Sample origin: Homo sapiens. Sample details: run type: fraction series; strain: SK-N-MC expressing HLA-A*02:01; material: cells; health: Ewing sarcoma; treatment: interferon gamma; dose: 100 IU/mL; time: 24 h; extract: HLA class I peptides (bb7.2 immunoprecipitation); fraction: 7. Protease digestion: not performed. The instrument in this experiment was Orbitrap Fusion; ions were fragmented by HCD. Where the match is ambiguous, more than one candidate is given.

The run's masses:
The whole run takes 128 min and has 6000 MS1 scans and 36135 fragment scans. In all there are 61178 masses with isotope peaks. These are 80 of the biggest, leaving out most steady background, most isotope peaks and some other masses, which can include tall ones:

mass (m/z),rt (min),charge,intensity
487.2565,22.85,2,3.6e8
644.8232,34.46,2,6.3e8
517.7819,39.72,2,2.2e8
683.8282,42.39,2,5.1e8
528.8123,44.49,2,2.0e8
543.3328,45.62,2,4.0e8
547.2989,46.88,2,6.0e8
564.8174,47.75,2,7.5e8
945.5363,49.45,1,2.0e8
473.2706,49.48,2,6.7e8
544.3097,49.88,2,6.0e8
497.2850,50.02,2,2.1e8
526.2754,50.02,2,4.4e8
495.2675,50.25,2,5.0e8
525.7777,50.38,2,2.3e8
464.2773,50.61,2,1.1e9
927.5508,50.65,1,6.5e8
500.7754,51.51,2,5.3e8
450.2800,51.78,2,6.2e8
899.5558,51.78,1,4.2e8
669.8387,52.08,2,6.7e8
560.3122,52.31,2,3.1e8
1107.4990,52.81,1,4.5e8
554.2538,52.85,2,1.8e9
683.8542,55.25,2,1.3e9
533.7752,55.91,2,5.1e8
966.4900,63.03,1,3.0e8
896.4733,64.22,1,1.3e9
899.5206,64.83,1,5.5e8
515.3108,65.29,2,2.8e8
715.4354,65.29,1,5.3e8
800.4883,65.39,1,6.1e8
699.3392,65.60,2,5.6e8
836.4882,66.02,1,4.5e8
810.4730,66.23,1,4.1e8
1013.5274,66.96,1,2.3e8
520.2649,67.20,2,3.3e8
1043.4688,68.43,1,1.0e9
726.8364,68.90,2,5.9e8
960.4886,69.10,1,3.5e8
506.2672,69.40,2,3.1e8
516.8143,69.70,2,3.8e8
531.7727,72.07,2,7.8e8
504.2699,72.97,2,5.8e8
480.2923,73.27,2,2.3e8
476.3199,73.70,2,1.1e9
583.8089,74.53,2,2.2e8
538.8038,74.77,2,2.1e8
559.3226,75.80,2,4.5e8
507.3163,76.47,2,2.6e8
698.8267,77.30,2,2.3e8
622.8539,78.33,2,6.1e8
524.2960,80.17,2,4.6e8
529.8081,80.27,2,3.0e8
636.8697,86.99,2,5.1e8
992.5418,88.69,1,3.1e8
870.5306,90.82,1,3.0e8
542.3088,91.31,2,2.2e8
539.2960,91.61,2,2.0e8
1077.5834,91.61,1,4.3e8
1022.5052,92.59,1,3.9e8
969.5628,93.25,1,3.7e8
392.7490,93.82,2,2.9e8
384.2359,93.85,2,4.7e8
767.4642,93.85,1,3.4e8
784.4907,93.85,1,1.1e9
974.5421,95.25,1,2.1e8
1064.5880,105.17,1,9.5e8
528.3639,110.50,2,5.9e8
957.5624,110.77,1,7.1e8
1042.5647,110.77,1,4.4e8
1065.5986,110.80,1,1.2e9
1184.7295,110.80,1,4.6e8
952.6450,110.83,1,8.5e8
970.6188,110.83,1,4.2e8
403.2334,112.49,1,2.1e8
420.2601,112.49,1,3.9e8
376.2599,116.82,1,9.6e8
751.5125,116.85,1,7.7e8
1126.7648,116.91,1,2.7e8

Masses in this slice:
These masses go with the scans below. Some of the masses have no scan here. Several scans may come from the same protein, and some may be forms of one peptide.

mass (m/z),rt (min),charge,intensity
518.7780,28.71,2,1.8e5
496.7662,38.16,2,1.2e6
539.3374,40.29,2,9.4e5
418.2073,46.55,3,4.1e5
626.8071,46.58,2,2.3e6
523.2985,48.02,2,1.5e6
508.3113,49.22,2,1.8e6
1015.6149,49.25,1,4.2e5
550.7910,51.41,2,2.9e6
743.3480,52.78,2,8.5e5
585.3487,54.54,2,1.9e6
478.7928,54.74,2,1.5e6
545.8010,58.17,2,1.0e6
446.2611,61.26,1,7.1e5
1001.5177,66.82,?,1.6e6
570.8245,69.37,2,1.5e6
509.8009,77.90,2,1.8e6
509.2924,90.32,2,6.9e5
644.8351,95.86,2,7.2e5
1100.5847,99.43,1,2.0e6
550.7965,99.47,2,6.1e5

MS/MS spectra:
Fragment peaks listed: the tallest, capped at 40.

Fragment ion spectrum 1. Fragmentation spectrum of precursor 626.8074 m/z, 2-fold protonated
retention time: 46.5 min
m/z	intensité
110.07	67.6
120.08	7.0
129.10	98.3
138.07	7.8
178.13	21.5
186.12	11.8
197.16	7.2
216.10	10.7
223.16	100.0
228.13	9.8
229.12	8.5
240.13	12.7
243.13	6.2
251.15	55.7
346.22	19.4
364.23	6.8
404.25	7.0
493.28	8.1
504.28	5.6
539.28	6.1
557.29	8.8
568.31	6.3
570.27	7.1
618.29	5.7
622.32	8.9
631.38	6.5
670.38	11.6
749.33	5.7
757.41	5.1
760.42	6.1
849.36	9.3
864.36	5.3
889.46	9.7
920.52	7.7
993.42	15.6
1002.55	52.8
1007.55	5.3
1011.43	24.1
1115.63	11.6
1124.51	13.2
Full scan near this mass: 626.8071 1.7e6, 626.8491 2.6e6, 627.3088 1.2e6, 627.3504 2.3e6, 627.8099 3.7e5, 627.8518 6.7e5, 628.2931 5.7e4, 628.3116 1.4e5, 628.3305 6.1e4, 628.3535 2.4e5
Assigned peaks: y9+ at 1011.43 | b9+ at 993.42 | y10+ at 1124.51 | b7+ at 849.36 | y4+ at 404.25 | immonium F at 120.08 | y7+ at 749.33 | prec-NH3++ at 618.29 | b4+ at 504.28 | y8+ at 864.36
Suggested sequence: KLFDDDDSGKI
Assignment confidence: 90%
Looks chimeric with: HILEEKGLSQV, charge 2, m/z 626.85; its peaks: b2+ at 251.15 | b3+ at 364.23 | b4+ at 493.28 | b5+ at 622.32 | y6+ at 631.38 | y7+ at 760.42 | y8+ at 889.46 | b8+ at 920.52 | y9+ at 1002.55 | b9+ at 1007.55 | y10+ at 1115.63

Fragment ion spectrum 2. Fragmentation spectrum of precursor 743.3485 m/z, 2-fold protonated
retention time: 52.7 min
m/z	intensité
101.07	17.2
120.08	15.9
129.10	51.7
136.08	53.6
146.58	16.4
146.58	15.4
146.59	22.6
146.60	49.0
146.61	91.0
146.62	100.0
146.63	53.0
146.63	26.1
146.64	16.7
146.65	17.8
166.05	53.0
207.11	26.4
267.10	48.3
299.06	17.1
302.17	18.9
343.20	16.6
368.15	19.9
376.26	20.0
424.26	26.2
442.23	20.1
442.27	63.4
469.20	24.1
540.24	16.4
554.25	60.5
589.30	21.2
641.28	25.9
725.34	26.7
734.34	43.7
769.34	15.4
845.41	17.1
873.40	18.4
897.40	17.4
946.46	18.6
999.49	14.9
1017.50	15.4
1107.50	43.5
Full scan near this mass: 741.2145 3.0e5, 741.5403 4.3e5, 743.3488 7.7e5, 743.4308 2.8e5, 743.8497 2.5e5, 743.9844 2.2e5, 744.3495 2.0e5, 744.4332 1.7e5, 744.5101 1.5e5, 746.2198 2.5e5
Assigned peaks: y1+ at 166.05 | y2+ at 267.10 | prec-H2O++ at 734.34 | y6+ at 641.28 | y4+ at 469.20 | b5+ at 589.30 | b4+ at 442.23 | y3+ at 368.15 | b8+ at 946.46 | y8+ at 897.40 | immonium Q at 101.07 | b7+ at 845.41 | y5+ at 540.24 | immonium F at 120.08 | y7+ at 769.34 | b9+ at 1017.50 | b9-H2O+ at 999.49
Suggested sequence: ALQEFQQTATTTM(+15.99)
Assignment confidence: 99%

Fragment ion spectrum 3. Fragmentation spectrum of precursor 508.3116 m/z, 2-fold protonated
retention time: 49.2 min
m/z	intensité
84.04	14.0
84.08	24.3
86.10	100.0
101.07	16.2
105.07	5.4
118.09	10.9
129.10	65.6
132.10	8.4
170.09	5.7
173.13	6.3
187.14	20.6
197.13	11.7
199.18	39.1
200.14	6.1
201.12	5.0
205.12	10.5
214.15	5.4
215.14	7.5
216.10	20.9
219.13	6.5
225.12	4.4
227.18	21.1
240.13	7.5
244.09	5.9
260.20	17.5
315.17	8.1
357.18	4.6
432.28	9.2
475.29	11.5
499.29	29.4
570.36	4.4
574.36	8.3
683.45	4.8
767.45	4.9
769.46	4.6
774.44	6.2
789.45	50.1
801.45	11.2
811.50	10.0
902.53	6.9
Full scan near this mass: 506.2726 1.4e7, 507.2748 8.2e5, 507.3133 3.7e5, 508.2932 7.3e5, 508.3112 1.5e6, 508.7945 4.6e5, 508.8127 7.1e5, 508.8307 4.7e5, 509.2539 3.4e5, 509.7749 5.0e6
Assigned peaks: immonium L/I at 86.10 | y7+ at 789.45 | a2+ at 199.18 | immonium K-NH3 at 84.08 | b2+ at 227.18 | internal SQ at 216.10 | y2+ at 260.20 | immonium Q at 101.07 | immonium Q-NH3 at 84.04 | y4+ at 475.29 | y1+ at 132.10 | y5+ at 574.36 | internal SQV at 315.17 | y8+ at 902.53 | internal LS-CO at 173.13 | internal LS at 201.12
Suggested sequence: LLSQVSQKL
Assignment confidence: 99%

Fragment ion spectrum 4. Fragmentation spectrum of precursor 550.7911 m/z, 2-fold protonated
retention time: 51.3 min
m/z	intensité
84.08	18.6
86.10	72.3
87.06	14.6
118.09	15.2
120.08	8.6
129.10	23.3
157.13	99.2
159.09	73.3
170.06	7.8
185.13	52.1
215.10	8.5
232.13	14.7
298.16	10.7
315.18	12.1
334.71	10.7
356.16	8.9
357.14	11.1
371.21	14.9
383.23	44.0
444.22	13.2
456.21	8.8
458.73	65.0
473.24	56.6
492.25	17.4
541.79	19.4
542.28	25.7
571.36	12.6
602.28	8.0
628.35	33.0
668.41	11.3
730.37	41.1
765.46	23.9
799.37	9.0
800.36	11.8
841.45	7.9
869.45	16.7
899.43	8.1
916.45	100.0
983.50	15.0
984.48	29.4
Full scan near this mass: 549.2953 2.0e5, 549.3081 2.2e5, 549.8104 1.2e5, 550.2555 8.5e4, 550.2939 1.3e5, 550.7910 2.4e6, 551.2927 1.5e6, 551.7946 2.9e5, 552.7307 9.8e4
Assigned peaks: y8+ at 916.45 | a2+ at 157.13 | immonium W at 159.09 | immonium L/I at 86.10 | y8++ at 458.73 | y5+ at 473.24 | b2+ at 185.13 | y7+ at 730.37 | b5+ at 628.35 | prec-NH3++ at 542.28 | prec-H2O++ at 541.79 | immonium K-NH3 at 84.08 | b9++ at 492.25 | b8+ at 869.45 | y1+ at 118.09 | b9+ at 983.50 | b3+ at 371.21 | y2+ at 232.13 | immonium N at 87.06 | internal WKE at 444.22 | internal WK at 315.18 | internal PGSN at 356.16 | y5-NH3+ at 456.21 | y2-NH3+ at 215.10 | y8-NH3+ at 899.43 | y6+ at 602.28 | a8+ at 841.45
Suggested sequence: ALWKEPGSNV
Assignment confidence: 99%

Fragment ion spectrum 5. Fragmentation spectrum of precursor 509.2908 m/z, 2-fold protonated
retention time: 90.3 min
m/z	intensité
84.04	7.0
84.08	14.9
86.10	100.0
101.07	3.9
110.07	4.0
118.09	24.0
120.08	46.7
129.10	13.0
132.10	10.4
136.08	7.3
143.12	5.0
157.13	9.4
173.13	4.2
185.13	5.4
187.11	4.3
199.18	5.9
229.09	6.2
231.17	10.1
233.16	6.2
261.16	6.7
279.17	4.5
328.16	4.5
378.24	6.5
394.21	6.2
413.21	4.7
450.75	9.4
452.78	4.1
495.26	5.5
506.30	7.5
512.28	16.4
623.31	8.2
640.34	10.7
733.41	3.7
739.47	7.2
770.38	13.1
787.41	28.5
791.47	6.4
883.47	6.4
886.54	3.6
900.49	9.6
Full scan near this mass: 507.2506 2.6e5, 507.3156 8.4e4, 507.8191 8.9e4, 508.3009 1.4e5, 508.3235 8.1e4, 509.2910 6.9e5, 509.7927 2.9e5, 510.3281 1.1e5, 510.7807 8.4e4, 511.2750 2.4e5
Assigned peaks: immonium L/I at 86.10 | immonium F at 120.08 | b7+ at 787.41 | y1+ at 118.09 | b5+ at 512.28 | b7-NH3+ at 770.38 | b6+ at 640.34 | y2+ at 231.17 | b8+ at 900.49 | a2+ at 157.13 | b6-NH3+ at 623.31 | y4+ at 506.30 | immonium Q-NH3 at 84.04 | internal FL at 261.16 | y3+ at 378.24 | b8-NH3+ at 883.47 | internal NN at 229.09 | internal FL-CO at 233.16 | b5-NH3+ at 495.26 | b2+ at 185.13 | b4+ at 413.21 | internal NNV at 328.16 | immonium Q at 101.07
Suggested sequence: ALNNVQFLV
Assignment confidence: 99%

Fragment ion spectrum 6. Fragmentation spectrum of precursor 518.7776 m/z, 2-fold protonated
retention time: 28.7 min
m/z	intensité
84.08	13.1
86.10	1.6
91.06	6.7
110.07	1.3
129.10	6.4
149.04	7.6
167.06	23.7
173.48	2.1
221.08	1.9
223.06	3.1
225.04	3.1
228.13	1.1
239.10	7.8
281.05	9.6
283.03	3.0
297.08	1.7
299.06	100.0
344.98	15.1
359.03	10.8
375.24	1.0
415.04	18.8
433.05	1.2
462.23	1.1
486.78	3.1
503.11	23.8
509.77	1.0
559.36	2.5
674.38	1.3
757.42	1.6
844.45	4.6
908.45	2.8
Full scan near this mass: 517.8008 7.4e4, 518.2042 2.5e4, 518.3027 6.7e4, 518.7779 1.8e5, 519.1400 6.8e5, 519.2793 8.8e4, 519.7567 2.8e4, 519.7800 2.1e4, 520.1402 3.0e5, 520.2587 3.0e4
Assigned peaks: immonium K-NH3 at 84.08 | y8-CH4SO+ at 844.45 | prec-CH4SO++ at 486.78 | y8+ at 908.45 | y5+ at 559.36 | y7-CH4SO+ at 757.42 | immonium L/I at 86.10 | y6+ at 674.38 | y3+ at 375.24 | prec-H2O++ at 509.77
Suggested sequence: KSM(+15.99)DAIRSL
Assignment confidence: 90%

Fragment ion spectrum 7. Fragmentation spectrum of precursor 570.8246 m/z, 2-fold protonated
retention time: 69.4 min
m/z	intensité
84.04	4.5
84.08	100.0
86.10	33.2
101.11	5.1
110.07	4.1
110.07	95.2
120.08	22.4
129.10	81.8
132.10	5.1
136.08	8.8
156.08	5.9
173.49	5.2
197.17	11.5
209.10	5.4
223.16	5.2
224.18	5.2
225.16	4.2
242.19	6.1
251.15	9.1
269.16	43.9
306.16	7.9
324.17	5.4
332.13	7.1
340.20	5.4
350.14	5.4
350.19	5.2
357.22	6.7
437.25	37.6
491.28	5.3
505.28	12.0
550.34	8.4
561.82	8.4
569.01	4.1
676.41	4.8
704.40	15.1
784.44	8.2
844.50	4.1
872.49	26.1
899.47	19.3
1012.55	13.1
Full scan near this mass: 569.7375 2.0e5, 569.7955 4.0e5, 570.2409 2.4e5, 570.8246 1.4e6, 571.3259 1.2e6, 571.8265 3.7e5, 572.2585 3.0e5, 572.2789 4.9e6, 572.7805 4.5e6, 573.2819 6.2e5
Assigned peaks: immonium K-NH3 at 84.08 | immonium H at 110.07 | y2+ at 269.16 | y4+ at 437.25 | immonium L/I at 86.10 | b8+ at 872.49 | immonium F at 120.08 | y8+ at 899.47 | b6+ at 704.40 | y9+ at 1012.55 | b9++ at 505.28 | y2-H2O+ at 251.15 | y5+ at 550.34 | prec-H2O++ at 561.82 | y7+ at 784.44 | internal PAH at 306.16 | internal DSF-H2O at 332.13 | b3+ at 357.22 | b2+ at 242.19 | y3+ at 340.20 | internal AH at 209.10 | internal DSF at 350.14 | b2-H2O+ at 224.18 | a1+ at 101.11 | y1+ at 132.10 | a6+ at 676.41 | b2-NH3+ at 225.16 | a8+ at 844.50
Suggested sequence: KLDSFLPAHL
Assignment confidence: 99%

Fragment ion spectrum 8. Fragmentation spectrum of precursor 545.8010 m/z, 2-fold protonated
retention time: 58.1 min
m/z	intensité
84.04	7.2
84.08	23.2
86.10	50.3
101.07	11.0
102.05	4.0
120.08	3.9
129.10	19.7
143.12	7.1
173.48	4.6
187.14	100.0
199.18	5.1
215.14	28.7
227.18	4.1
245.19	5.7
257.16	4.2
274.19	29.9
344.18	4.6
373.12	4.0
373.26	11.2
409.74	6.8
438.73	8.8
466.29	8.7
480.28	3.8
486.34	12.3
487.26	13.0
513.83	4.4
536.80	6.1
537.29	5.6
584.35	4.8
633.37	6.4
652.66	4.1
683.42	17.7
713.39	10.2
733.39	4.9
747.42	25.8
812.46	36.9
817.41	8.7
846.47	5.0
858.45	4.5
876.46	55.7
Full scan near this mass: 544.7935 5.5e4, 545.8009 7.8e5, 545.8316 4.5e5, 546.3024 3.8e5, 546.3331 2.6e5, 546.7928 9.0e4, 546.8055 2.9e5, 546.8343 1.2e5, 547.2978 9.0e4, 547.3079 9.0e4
Assigned peaks: a2+ at 187.14 | y7+ at 876.46 | immonium L/I at 86.10 | y7-CH4SO+ at 812.46 | y2+ at 274.19 | b2+ at 215.14 | y6+ at 747.42 | y6-CH4SO+ at 683.42 | b8++ at 487.26 | y4+ at 486.34 | y3+ at 373.26 | y7++ at 438.73 | b7+ at 817.41 | immonium E-H2O at 84.04 | y5+ at 633.37 | prec-H2O++ at 536.80 | prec-NH3++ at 537.29 | b3+ at 344.18 | y7-H2O+ at 858.45 | y2-NH3+ at 257.16 | immonium E at 102.05
Suggested sequence: TLENM(+15.99)LVRV
Assignment confidence: 99%

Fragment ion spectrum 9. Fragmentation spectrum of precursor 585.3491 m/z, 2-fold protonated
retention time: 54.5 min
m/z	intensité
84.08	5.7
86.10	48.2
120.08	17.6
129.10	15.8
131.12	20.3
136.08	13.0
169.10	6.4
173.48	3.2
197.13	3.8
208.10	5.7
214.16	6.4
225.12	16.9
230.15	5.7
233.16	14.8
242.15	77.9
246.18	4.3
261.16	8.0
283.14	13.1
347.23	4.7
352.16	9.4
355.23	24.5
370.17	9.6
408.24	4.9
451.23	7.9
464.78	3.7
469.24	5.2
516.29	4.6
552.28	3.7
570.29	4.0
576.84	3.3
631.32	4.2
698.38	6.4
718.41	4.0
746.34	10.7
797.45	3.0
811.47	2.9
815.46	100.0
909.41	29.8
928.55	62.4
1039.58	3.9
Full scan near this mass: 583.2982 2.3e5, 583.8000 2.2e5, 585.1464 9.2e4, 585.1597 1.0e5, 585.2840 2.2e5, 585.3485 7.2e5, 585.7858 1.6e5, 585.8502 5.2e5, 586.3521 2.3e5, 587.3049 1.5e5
Assigned peaks: y8+ at 815.46 | b2+ at 242.15 | y9+ at 928.55 | immonium L/I at 86.10 | b3+ at 355.23 | b2-NH3+ at 225.12 | internal PAN at 283.14 | internal PANS at 370.17 | a2+ at 214.16 | internal PA at 169.10 | immonium K-NH3 at 84.08 | internal TK at 230.15 | internal PANSV at 469.24 | y8++ at 408.24 | y3+ at 347.23 | y2+ at 246.18 | internal PANSVT at 570.29 | y7+ at 718.41 | y10-NH3+ at 1039.58 | y9++ at 464.78 | prec-NH3++ at 576.84 | y8-H2O+ at 797.45
Suggested sequence: IQLPANSVTKV
Assignment confidence: 99%

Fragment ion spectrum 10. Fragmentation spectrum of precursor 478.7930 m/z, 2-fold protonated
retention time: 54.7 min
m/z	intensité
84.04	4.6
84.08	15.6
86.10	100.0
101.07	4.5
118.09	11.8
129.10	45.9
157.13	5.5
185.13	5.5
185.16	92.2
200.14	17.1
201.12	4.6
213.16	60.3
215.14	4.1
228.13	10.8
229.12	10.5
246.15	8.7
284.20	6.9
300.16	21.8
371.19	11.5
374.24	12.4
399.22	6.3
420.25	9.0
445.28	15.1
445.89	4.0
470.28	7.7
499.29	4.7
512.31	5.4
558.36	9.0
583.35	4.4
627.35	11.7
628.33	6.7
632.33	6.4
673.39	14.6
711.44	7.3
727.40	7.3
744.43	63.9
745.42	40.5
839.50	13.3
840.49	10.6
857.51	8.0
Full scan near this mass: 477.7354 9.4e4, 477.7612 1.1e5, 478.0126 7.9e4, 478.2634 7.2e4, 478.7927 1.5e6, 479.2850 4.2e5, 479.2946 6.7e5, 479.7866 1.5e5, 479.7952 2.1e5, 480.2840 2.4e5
Assigned peaks: immonium L/I at 86.10 | a2+ at 185.16 | y7+ at 744.43 | b2+ at 213.16 | internal LAD at 300.16 | internal AK at 200.14 | immonium K-NH3 at 84.08 | y4+ at 445.28 | y6+ at 673.39 | b8+ at 839.50 | y3+ at 374.24 | y1+ at 118.09 | internal ADIA at 371.19 | y2-H2O+ at 228.13 | y8-NH3+ at 840.49 | y2-NH3+ at 229.12 | y5+ at 558.36 | b8++ at 420.25 | y2+ at 246.15 | y8+ at 857.51 | prec-NH3++ at 470.28 | y7-NH3+ at 727.40 | b7+ at 711.44 | b3+ at 284.20 | b4+ at 399.22 | internal LA at 185.13 | internal LA-CO at 157.13 | b5+ at 512.31 | immonium Q-NH3 at 84.04 | immonium Q at 101.07 | b6+ at 583.35
Suggested sequence: VLADIAKQV
Assignment confidence: 99%

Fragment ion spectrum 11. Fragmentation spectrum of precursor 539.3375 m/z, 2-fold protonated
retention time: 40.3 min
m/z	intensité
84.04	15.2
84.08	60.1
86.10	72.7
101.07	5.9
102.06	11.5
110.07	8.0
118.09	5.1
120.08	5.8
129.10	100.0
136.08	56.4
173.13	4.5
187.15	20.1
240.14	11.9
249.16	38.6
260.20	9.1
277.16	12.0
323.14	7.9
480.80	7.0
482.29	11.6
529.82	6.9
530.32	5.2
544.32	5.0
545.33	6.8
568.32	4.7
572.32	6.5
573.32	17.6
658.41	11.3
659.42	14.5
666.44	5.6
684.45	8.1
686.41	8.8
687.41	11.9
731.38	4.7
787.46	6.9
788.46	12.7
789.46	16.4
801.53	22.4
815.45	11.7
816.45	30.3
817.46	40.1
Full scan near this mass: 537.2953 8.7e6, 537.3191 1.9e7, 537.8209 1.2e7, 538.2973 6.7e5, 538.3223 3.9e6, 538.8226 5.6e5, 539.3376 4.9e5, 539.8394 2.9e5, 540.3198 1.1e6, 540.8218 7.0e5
Assigned peaks: immonium L/I at 86.10 | immonium K-NH3 at 84.08 | immonium Y at 136.08 | a2+ at 249.16 | y8+ at 801.53 | b2+ at 277.16 | b9++ at 480.80 | y1+ at 118.09
Suggested sequence: YIASKGVKLV
Assignment confidence: 60%
Lower-ranked matches: none of these (prob. 40%)

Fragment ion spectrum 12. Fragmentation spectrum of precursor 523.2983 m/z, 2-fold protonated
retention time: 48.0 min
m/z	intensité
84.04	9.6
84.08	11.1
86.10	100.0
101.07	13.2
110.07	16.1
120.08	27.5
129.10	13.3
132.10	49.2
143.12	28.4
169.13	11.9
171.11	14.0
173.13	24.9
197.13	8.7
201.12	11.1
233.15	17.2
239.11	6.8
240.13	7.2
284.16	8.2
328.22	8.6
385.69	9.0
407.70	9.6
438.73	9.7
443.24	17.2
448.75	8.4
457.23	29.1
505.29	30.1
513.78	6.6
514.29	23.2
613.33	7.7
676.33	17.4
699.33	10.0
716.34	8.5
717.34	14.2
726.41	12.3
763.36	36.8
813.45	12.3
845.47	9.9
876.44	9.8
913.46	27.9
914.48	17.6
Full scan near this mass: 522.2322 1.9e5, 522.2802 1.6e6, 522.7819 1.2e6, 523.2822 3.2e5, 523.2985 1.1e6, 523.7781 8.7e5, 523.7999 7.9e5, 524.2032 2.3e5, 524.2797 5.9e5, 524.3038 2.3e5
Assigned peaks: immonium L/I at 86.10 | y1+ at 132.10 | a2+ at 143.12 | prec-H2O++ at 514.29 | y2+ at 233.15 | b2+ at 171.11 | immonium Q at 101.07 | b8+ at 813.45 | b7+ at 726.41 | immonium K-NH3 at 84.08 | immonium E-H2O at 84.04 | b9-H2O++ at 448.75 | b6+ at 613.33
Suggested sequence: GLQKGELSTL
Assignment confidence: 99%

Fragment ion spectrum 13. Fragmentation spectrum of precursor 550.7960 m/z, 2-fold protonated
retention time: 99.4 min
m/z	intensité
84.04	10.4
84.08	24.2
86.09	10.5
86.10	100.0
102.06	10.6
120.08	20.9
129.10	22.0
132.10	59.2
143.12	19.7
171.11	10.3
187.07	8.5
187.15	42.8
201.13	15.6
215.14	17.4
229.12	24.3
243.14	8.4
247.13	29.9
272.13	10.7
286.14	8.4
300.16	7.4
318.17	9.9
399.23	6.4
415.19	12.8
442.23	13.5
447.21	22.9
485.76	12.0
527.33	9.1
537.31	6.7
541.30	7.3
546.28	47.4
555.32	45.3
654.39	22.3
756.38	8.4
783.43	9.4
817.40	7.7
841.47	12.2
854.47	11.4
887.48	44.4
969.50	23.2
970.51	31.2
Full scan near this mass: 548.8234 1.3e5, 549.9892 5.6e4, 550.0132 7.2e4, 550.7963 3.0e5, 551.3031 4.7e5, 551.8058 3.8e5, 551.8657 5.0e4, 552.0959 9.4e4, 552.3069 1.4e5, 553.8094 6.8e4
Assigned peaks: immonium L/I at 86.10 | y1+ at 132.10 | y5+ at 546.28 | b6+ at 555.32 | y2+ at 247.13 | y2-H2O+ at 229.12 | b10+ at 969.50 | y4+ at 447.21 | b7+ at 654.39 | a2+ at 143.12 | internal VEAD at 415.19 | b9+ at 854.47 | internal DGV at 272.13 | immonium E at 102.06 | immonium E-H2O at 84.04 | b2+ at 171.11 | y3+ at 318.17 | b8+ at 783.43 | a6+ at 527.33 | internal AD at 187.07 | internal IDG at 286.14 | y8+ at 817.40 | y3-H2O+ at 300.16 | b6-H2O+ at 537.31 | b4+ at 399.23
Suggested sequence: GLIDGVVEADL
Assignment confidence: 99%

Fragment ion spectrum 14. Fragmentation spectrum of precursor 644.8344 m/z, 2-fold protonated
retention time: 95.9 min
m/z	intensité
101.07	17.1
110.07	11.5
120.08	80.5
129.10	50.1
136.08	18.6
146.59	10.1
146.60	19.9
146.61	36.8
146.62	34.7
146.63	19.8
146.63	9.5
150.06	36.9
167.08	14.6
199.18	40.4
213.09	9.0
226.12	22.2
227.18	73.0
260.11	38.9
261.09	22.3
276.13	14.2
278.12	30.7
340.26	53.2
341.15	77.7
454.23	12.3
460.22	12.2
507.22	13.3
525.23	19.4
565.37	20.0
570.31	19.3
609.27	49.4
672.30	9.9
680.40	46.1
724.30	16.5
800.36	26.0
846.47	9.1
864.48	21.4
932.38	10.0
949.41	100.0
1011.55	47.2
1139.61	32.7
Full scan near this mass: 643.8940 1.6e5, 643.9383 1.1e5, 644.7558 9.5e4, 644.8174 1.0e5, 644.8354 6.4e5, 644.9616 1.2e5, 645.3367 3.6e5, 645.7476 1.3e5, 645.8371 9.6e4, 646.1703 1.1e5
Assigned peaks: y8+ at 949.41 | immonium F at 120.08 | internal PQD at 341.15 | b2+ at 227.18 | b3+ at 340.26 | y5+ at 609.27 | b9+ at 1011.55 | b6+ at 680.40 | a2+ at 199.18 | y2-H2O+ at 260.11 | y1+ at 150.06 | b10+ at 1139.61 | y2+ at 278.12 | y2-NH3+ at 261.09 | internal PQ at 226.12 | b8+ at 864.48 | b5+ at 565.37 | internal PQDPS at 525.23 | immonium Q at 101.07 | y6+ at 724.30 | internal FQ at 276.13 | internal LPQD at 454.23 | internal PSFQ at 460.22 | y8-NH3+ at 932.38 | internal PQDPSF at 672.30 | b8-H2O+ at 846.47 | internal DP at 213.09
Suggested sequence: ILLPQDPSFQM
Assignment confidence: 99%

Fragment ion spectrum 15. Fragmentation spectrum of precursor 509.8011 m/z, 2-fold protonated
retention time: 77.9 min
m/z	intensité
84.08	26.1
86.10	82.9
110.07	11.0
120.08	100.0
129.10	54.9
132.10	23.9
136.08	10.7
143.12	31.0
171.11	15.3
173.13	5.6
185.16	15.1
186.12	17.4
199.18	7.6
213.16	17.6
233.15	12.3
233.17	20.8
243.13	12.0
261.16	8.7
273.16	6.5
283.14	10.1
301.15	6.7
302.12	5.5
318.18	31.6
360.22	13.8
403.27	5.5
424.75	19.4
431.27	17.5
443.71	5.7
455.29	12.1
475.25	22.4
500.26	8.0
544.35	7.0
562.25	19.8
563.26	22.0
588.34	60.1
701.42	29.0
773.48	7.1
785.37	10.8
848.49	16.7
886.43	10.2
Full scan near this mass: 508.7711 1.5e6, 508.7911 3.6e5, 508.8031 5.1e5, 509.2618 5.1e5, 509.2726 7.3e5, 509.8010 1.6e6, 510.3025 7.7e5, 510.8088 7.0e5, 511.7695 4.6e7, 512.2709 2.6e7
Assigned peaks: immonium F at 120.08 | immonium L/I at 86.10 | y6+ at 588.34 | b3+ at 318.18 | a2+ at 143.12 | y7+ at 701.42 | immonium K-NH3 at 84.08 | y5+ at 475.25 | internal LF-CO at 233.17 | y8++ at 424.75 | b4+ at 431.27 | internal GK at 186.12 | y8+ at 848.49 | b2+ at 171.11 | y4+ at 360.22 | internal LF at 261.16 | b5+ at 544.35 | internal DGK at 301.15 | a4+ at 403.27
Suggested sequence: GLFIIDGKGV
Assignment confidence: 99%

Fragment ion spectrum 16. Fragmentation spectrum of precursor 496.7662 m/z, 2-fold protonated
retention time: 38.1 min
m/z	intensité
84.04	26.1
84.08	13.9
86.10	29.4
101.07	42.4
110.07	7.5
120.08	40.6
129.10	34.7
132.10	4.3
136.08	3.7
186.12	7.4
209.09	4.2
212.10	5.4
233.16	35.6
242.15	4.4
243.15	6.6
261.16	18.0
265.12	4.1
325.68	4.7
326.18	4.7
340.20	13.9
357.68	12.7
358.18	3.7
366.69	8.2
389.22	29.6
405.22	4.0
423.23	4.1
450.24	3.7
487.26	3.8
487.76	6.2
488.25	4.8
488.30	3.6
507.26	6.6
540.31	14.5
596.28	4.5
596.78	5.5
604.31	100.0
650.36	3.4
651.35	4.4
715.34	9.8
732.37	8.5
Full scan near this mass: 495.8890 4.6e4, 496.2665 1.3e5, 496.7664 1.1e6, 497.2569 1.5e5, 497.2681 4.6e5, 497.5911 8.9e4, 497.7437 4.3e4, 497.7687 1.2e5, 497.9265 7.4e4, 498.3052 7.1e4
Assigned peaks: y6+ at 604.31 | immonium Q at 101.07 | immonium F at 120.08 | a2+ at 233.16 | b3+ at 389.22 | immonium L/I at 86.10 | immonium Q-NH3 at 84.04 | b2+ at 261.16 | y6-CH4SO+ at 540.31 | internal PGGK at 340.20 | immonium K-NH3 at 84.08 | y7-NH3+ at 715.34 | y7+ at 732.37 | y7++ at 366.69 | internal GK at 186.12 | internal GGK at 243.15 | y5+ at 507.26 | prec-H2O++ at 487.76 | internal PGG at 212.10 | prec-NH3++ at 488.25 | internal LQ at 242.15 | y8++ at 423.23 | y2+ at 265.12 | y7-NH3++ at 358.18 | y4+ at 450.24
Suggested sequence: FLQPGGKM(+15.99)V
Assignment confidence: 99%

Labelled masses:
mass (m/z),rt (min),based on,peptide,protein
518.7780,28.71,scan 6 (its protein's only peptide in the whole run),KSM(+15.99)DAIRSL,DDX50 (rests on one peptide)
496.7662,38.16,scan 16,FLQPGGKM(+15.99)V,TLN1
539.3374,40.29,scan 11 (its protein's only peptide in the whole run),YIASKGVKLV (uncertain),"ACTN2, if the peptide is right (rests on one peptide)"
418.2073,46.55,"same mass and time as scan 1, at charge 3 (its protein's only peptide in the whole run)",KLFDDDDSGKI,CETN3 (rests on one peptide)
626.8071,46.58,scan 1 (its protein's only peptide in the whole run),KLFDDDDSGKI,CETN3 (rests on one peptide)
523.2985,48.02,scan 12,GLQKGELSTL,PIGT
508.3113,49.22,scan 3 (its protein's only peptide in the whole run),LLSQVSQKL,TSC1 (rests on one peptide)
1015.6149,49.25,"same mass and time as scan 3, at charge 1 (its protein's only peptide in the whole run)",LLSQVSQKL,TSC1 (rests on one peptide)
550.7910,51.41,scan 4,ALWKEPGSNV,LGALS3BP
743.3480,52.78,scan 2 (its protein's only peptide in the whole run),ALQEFQQTATTTM(+15.99),QRICH1 (rests on one peptide)
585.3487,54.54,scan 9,IQLPANSVTKV,PIGT
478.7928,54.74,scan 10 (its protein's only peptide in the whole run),VLADIAKQV,LARP7 (rests on one peptide)
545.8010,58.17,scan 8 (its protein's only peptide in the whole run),TLENM(+15.99)LVRV,ZMYM2 (rests on one peptide)
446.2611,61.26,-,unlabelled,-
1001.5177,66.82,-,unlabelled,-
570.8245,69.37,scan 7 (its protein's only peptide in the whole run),KLDSFLPAHL,FRMD8P1 (or a close relative) (rests on one peptide)
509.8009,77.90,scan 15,GLFIIDGKGV,PRDX2
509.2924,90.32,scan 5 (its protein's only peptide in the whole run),ALNNVQFLV,SGIP1 (rests on one peptide)
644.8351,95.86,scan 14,ILLPQDPSFQM,LGALS3BP
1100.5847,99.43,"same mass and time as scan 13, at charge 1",GLIDGVVEADL,HNRNPL
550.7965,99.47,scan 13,GLIDGVVEADL,HNRNPL

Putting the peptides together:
- Scans 4 and 14: 2 peptides of Galectin-3-binding protein (LGALS3BP, Q08380). These scans cover residues 184-193 and 249-259 of its 585 residues.
- Scans 9 and 12: 2 peptides of GPI-anchor transamidase component PIGT (PIGT, Q969N2). These scans cover residues 362-371 and 432-442 of its 578 residues.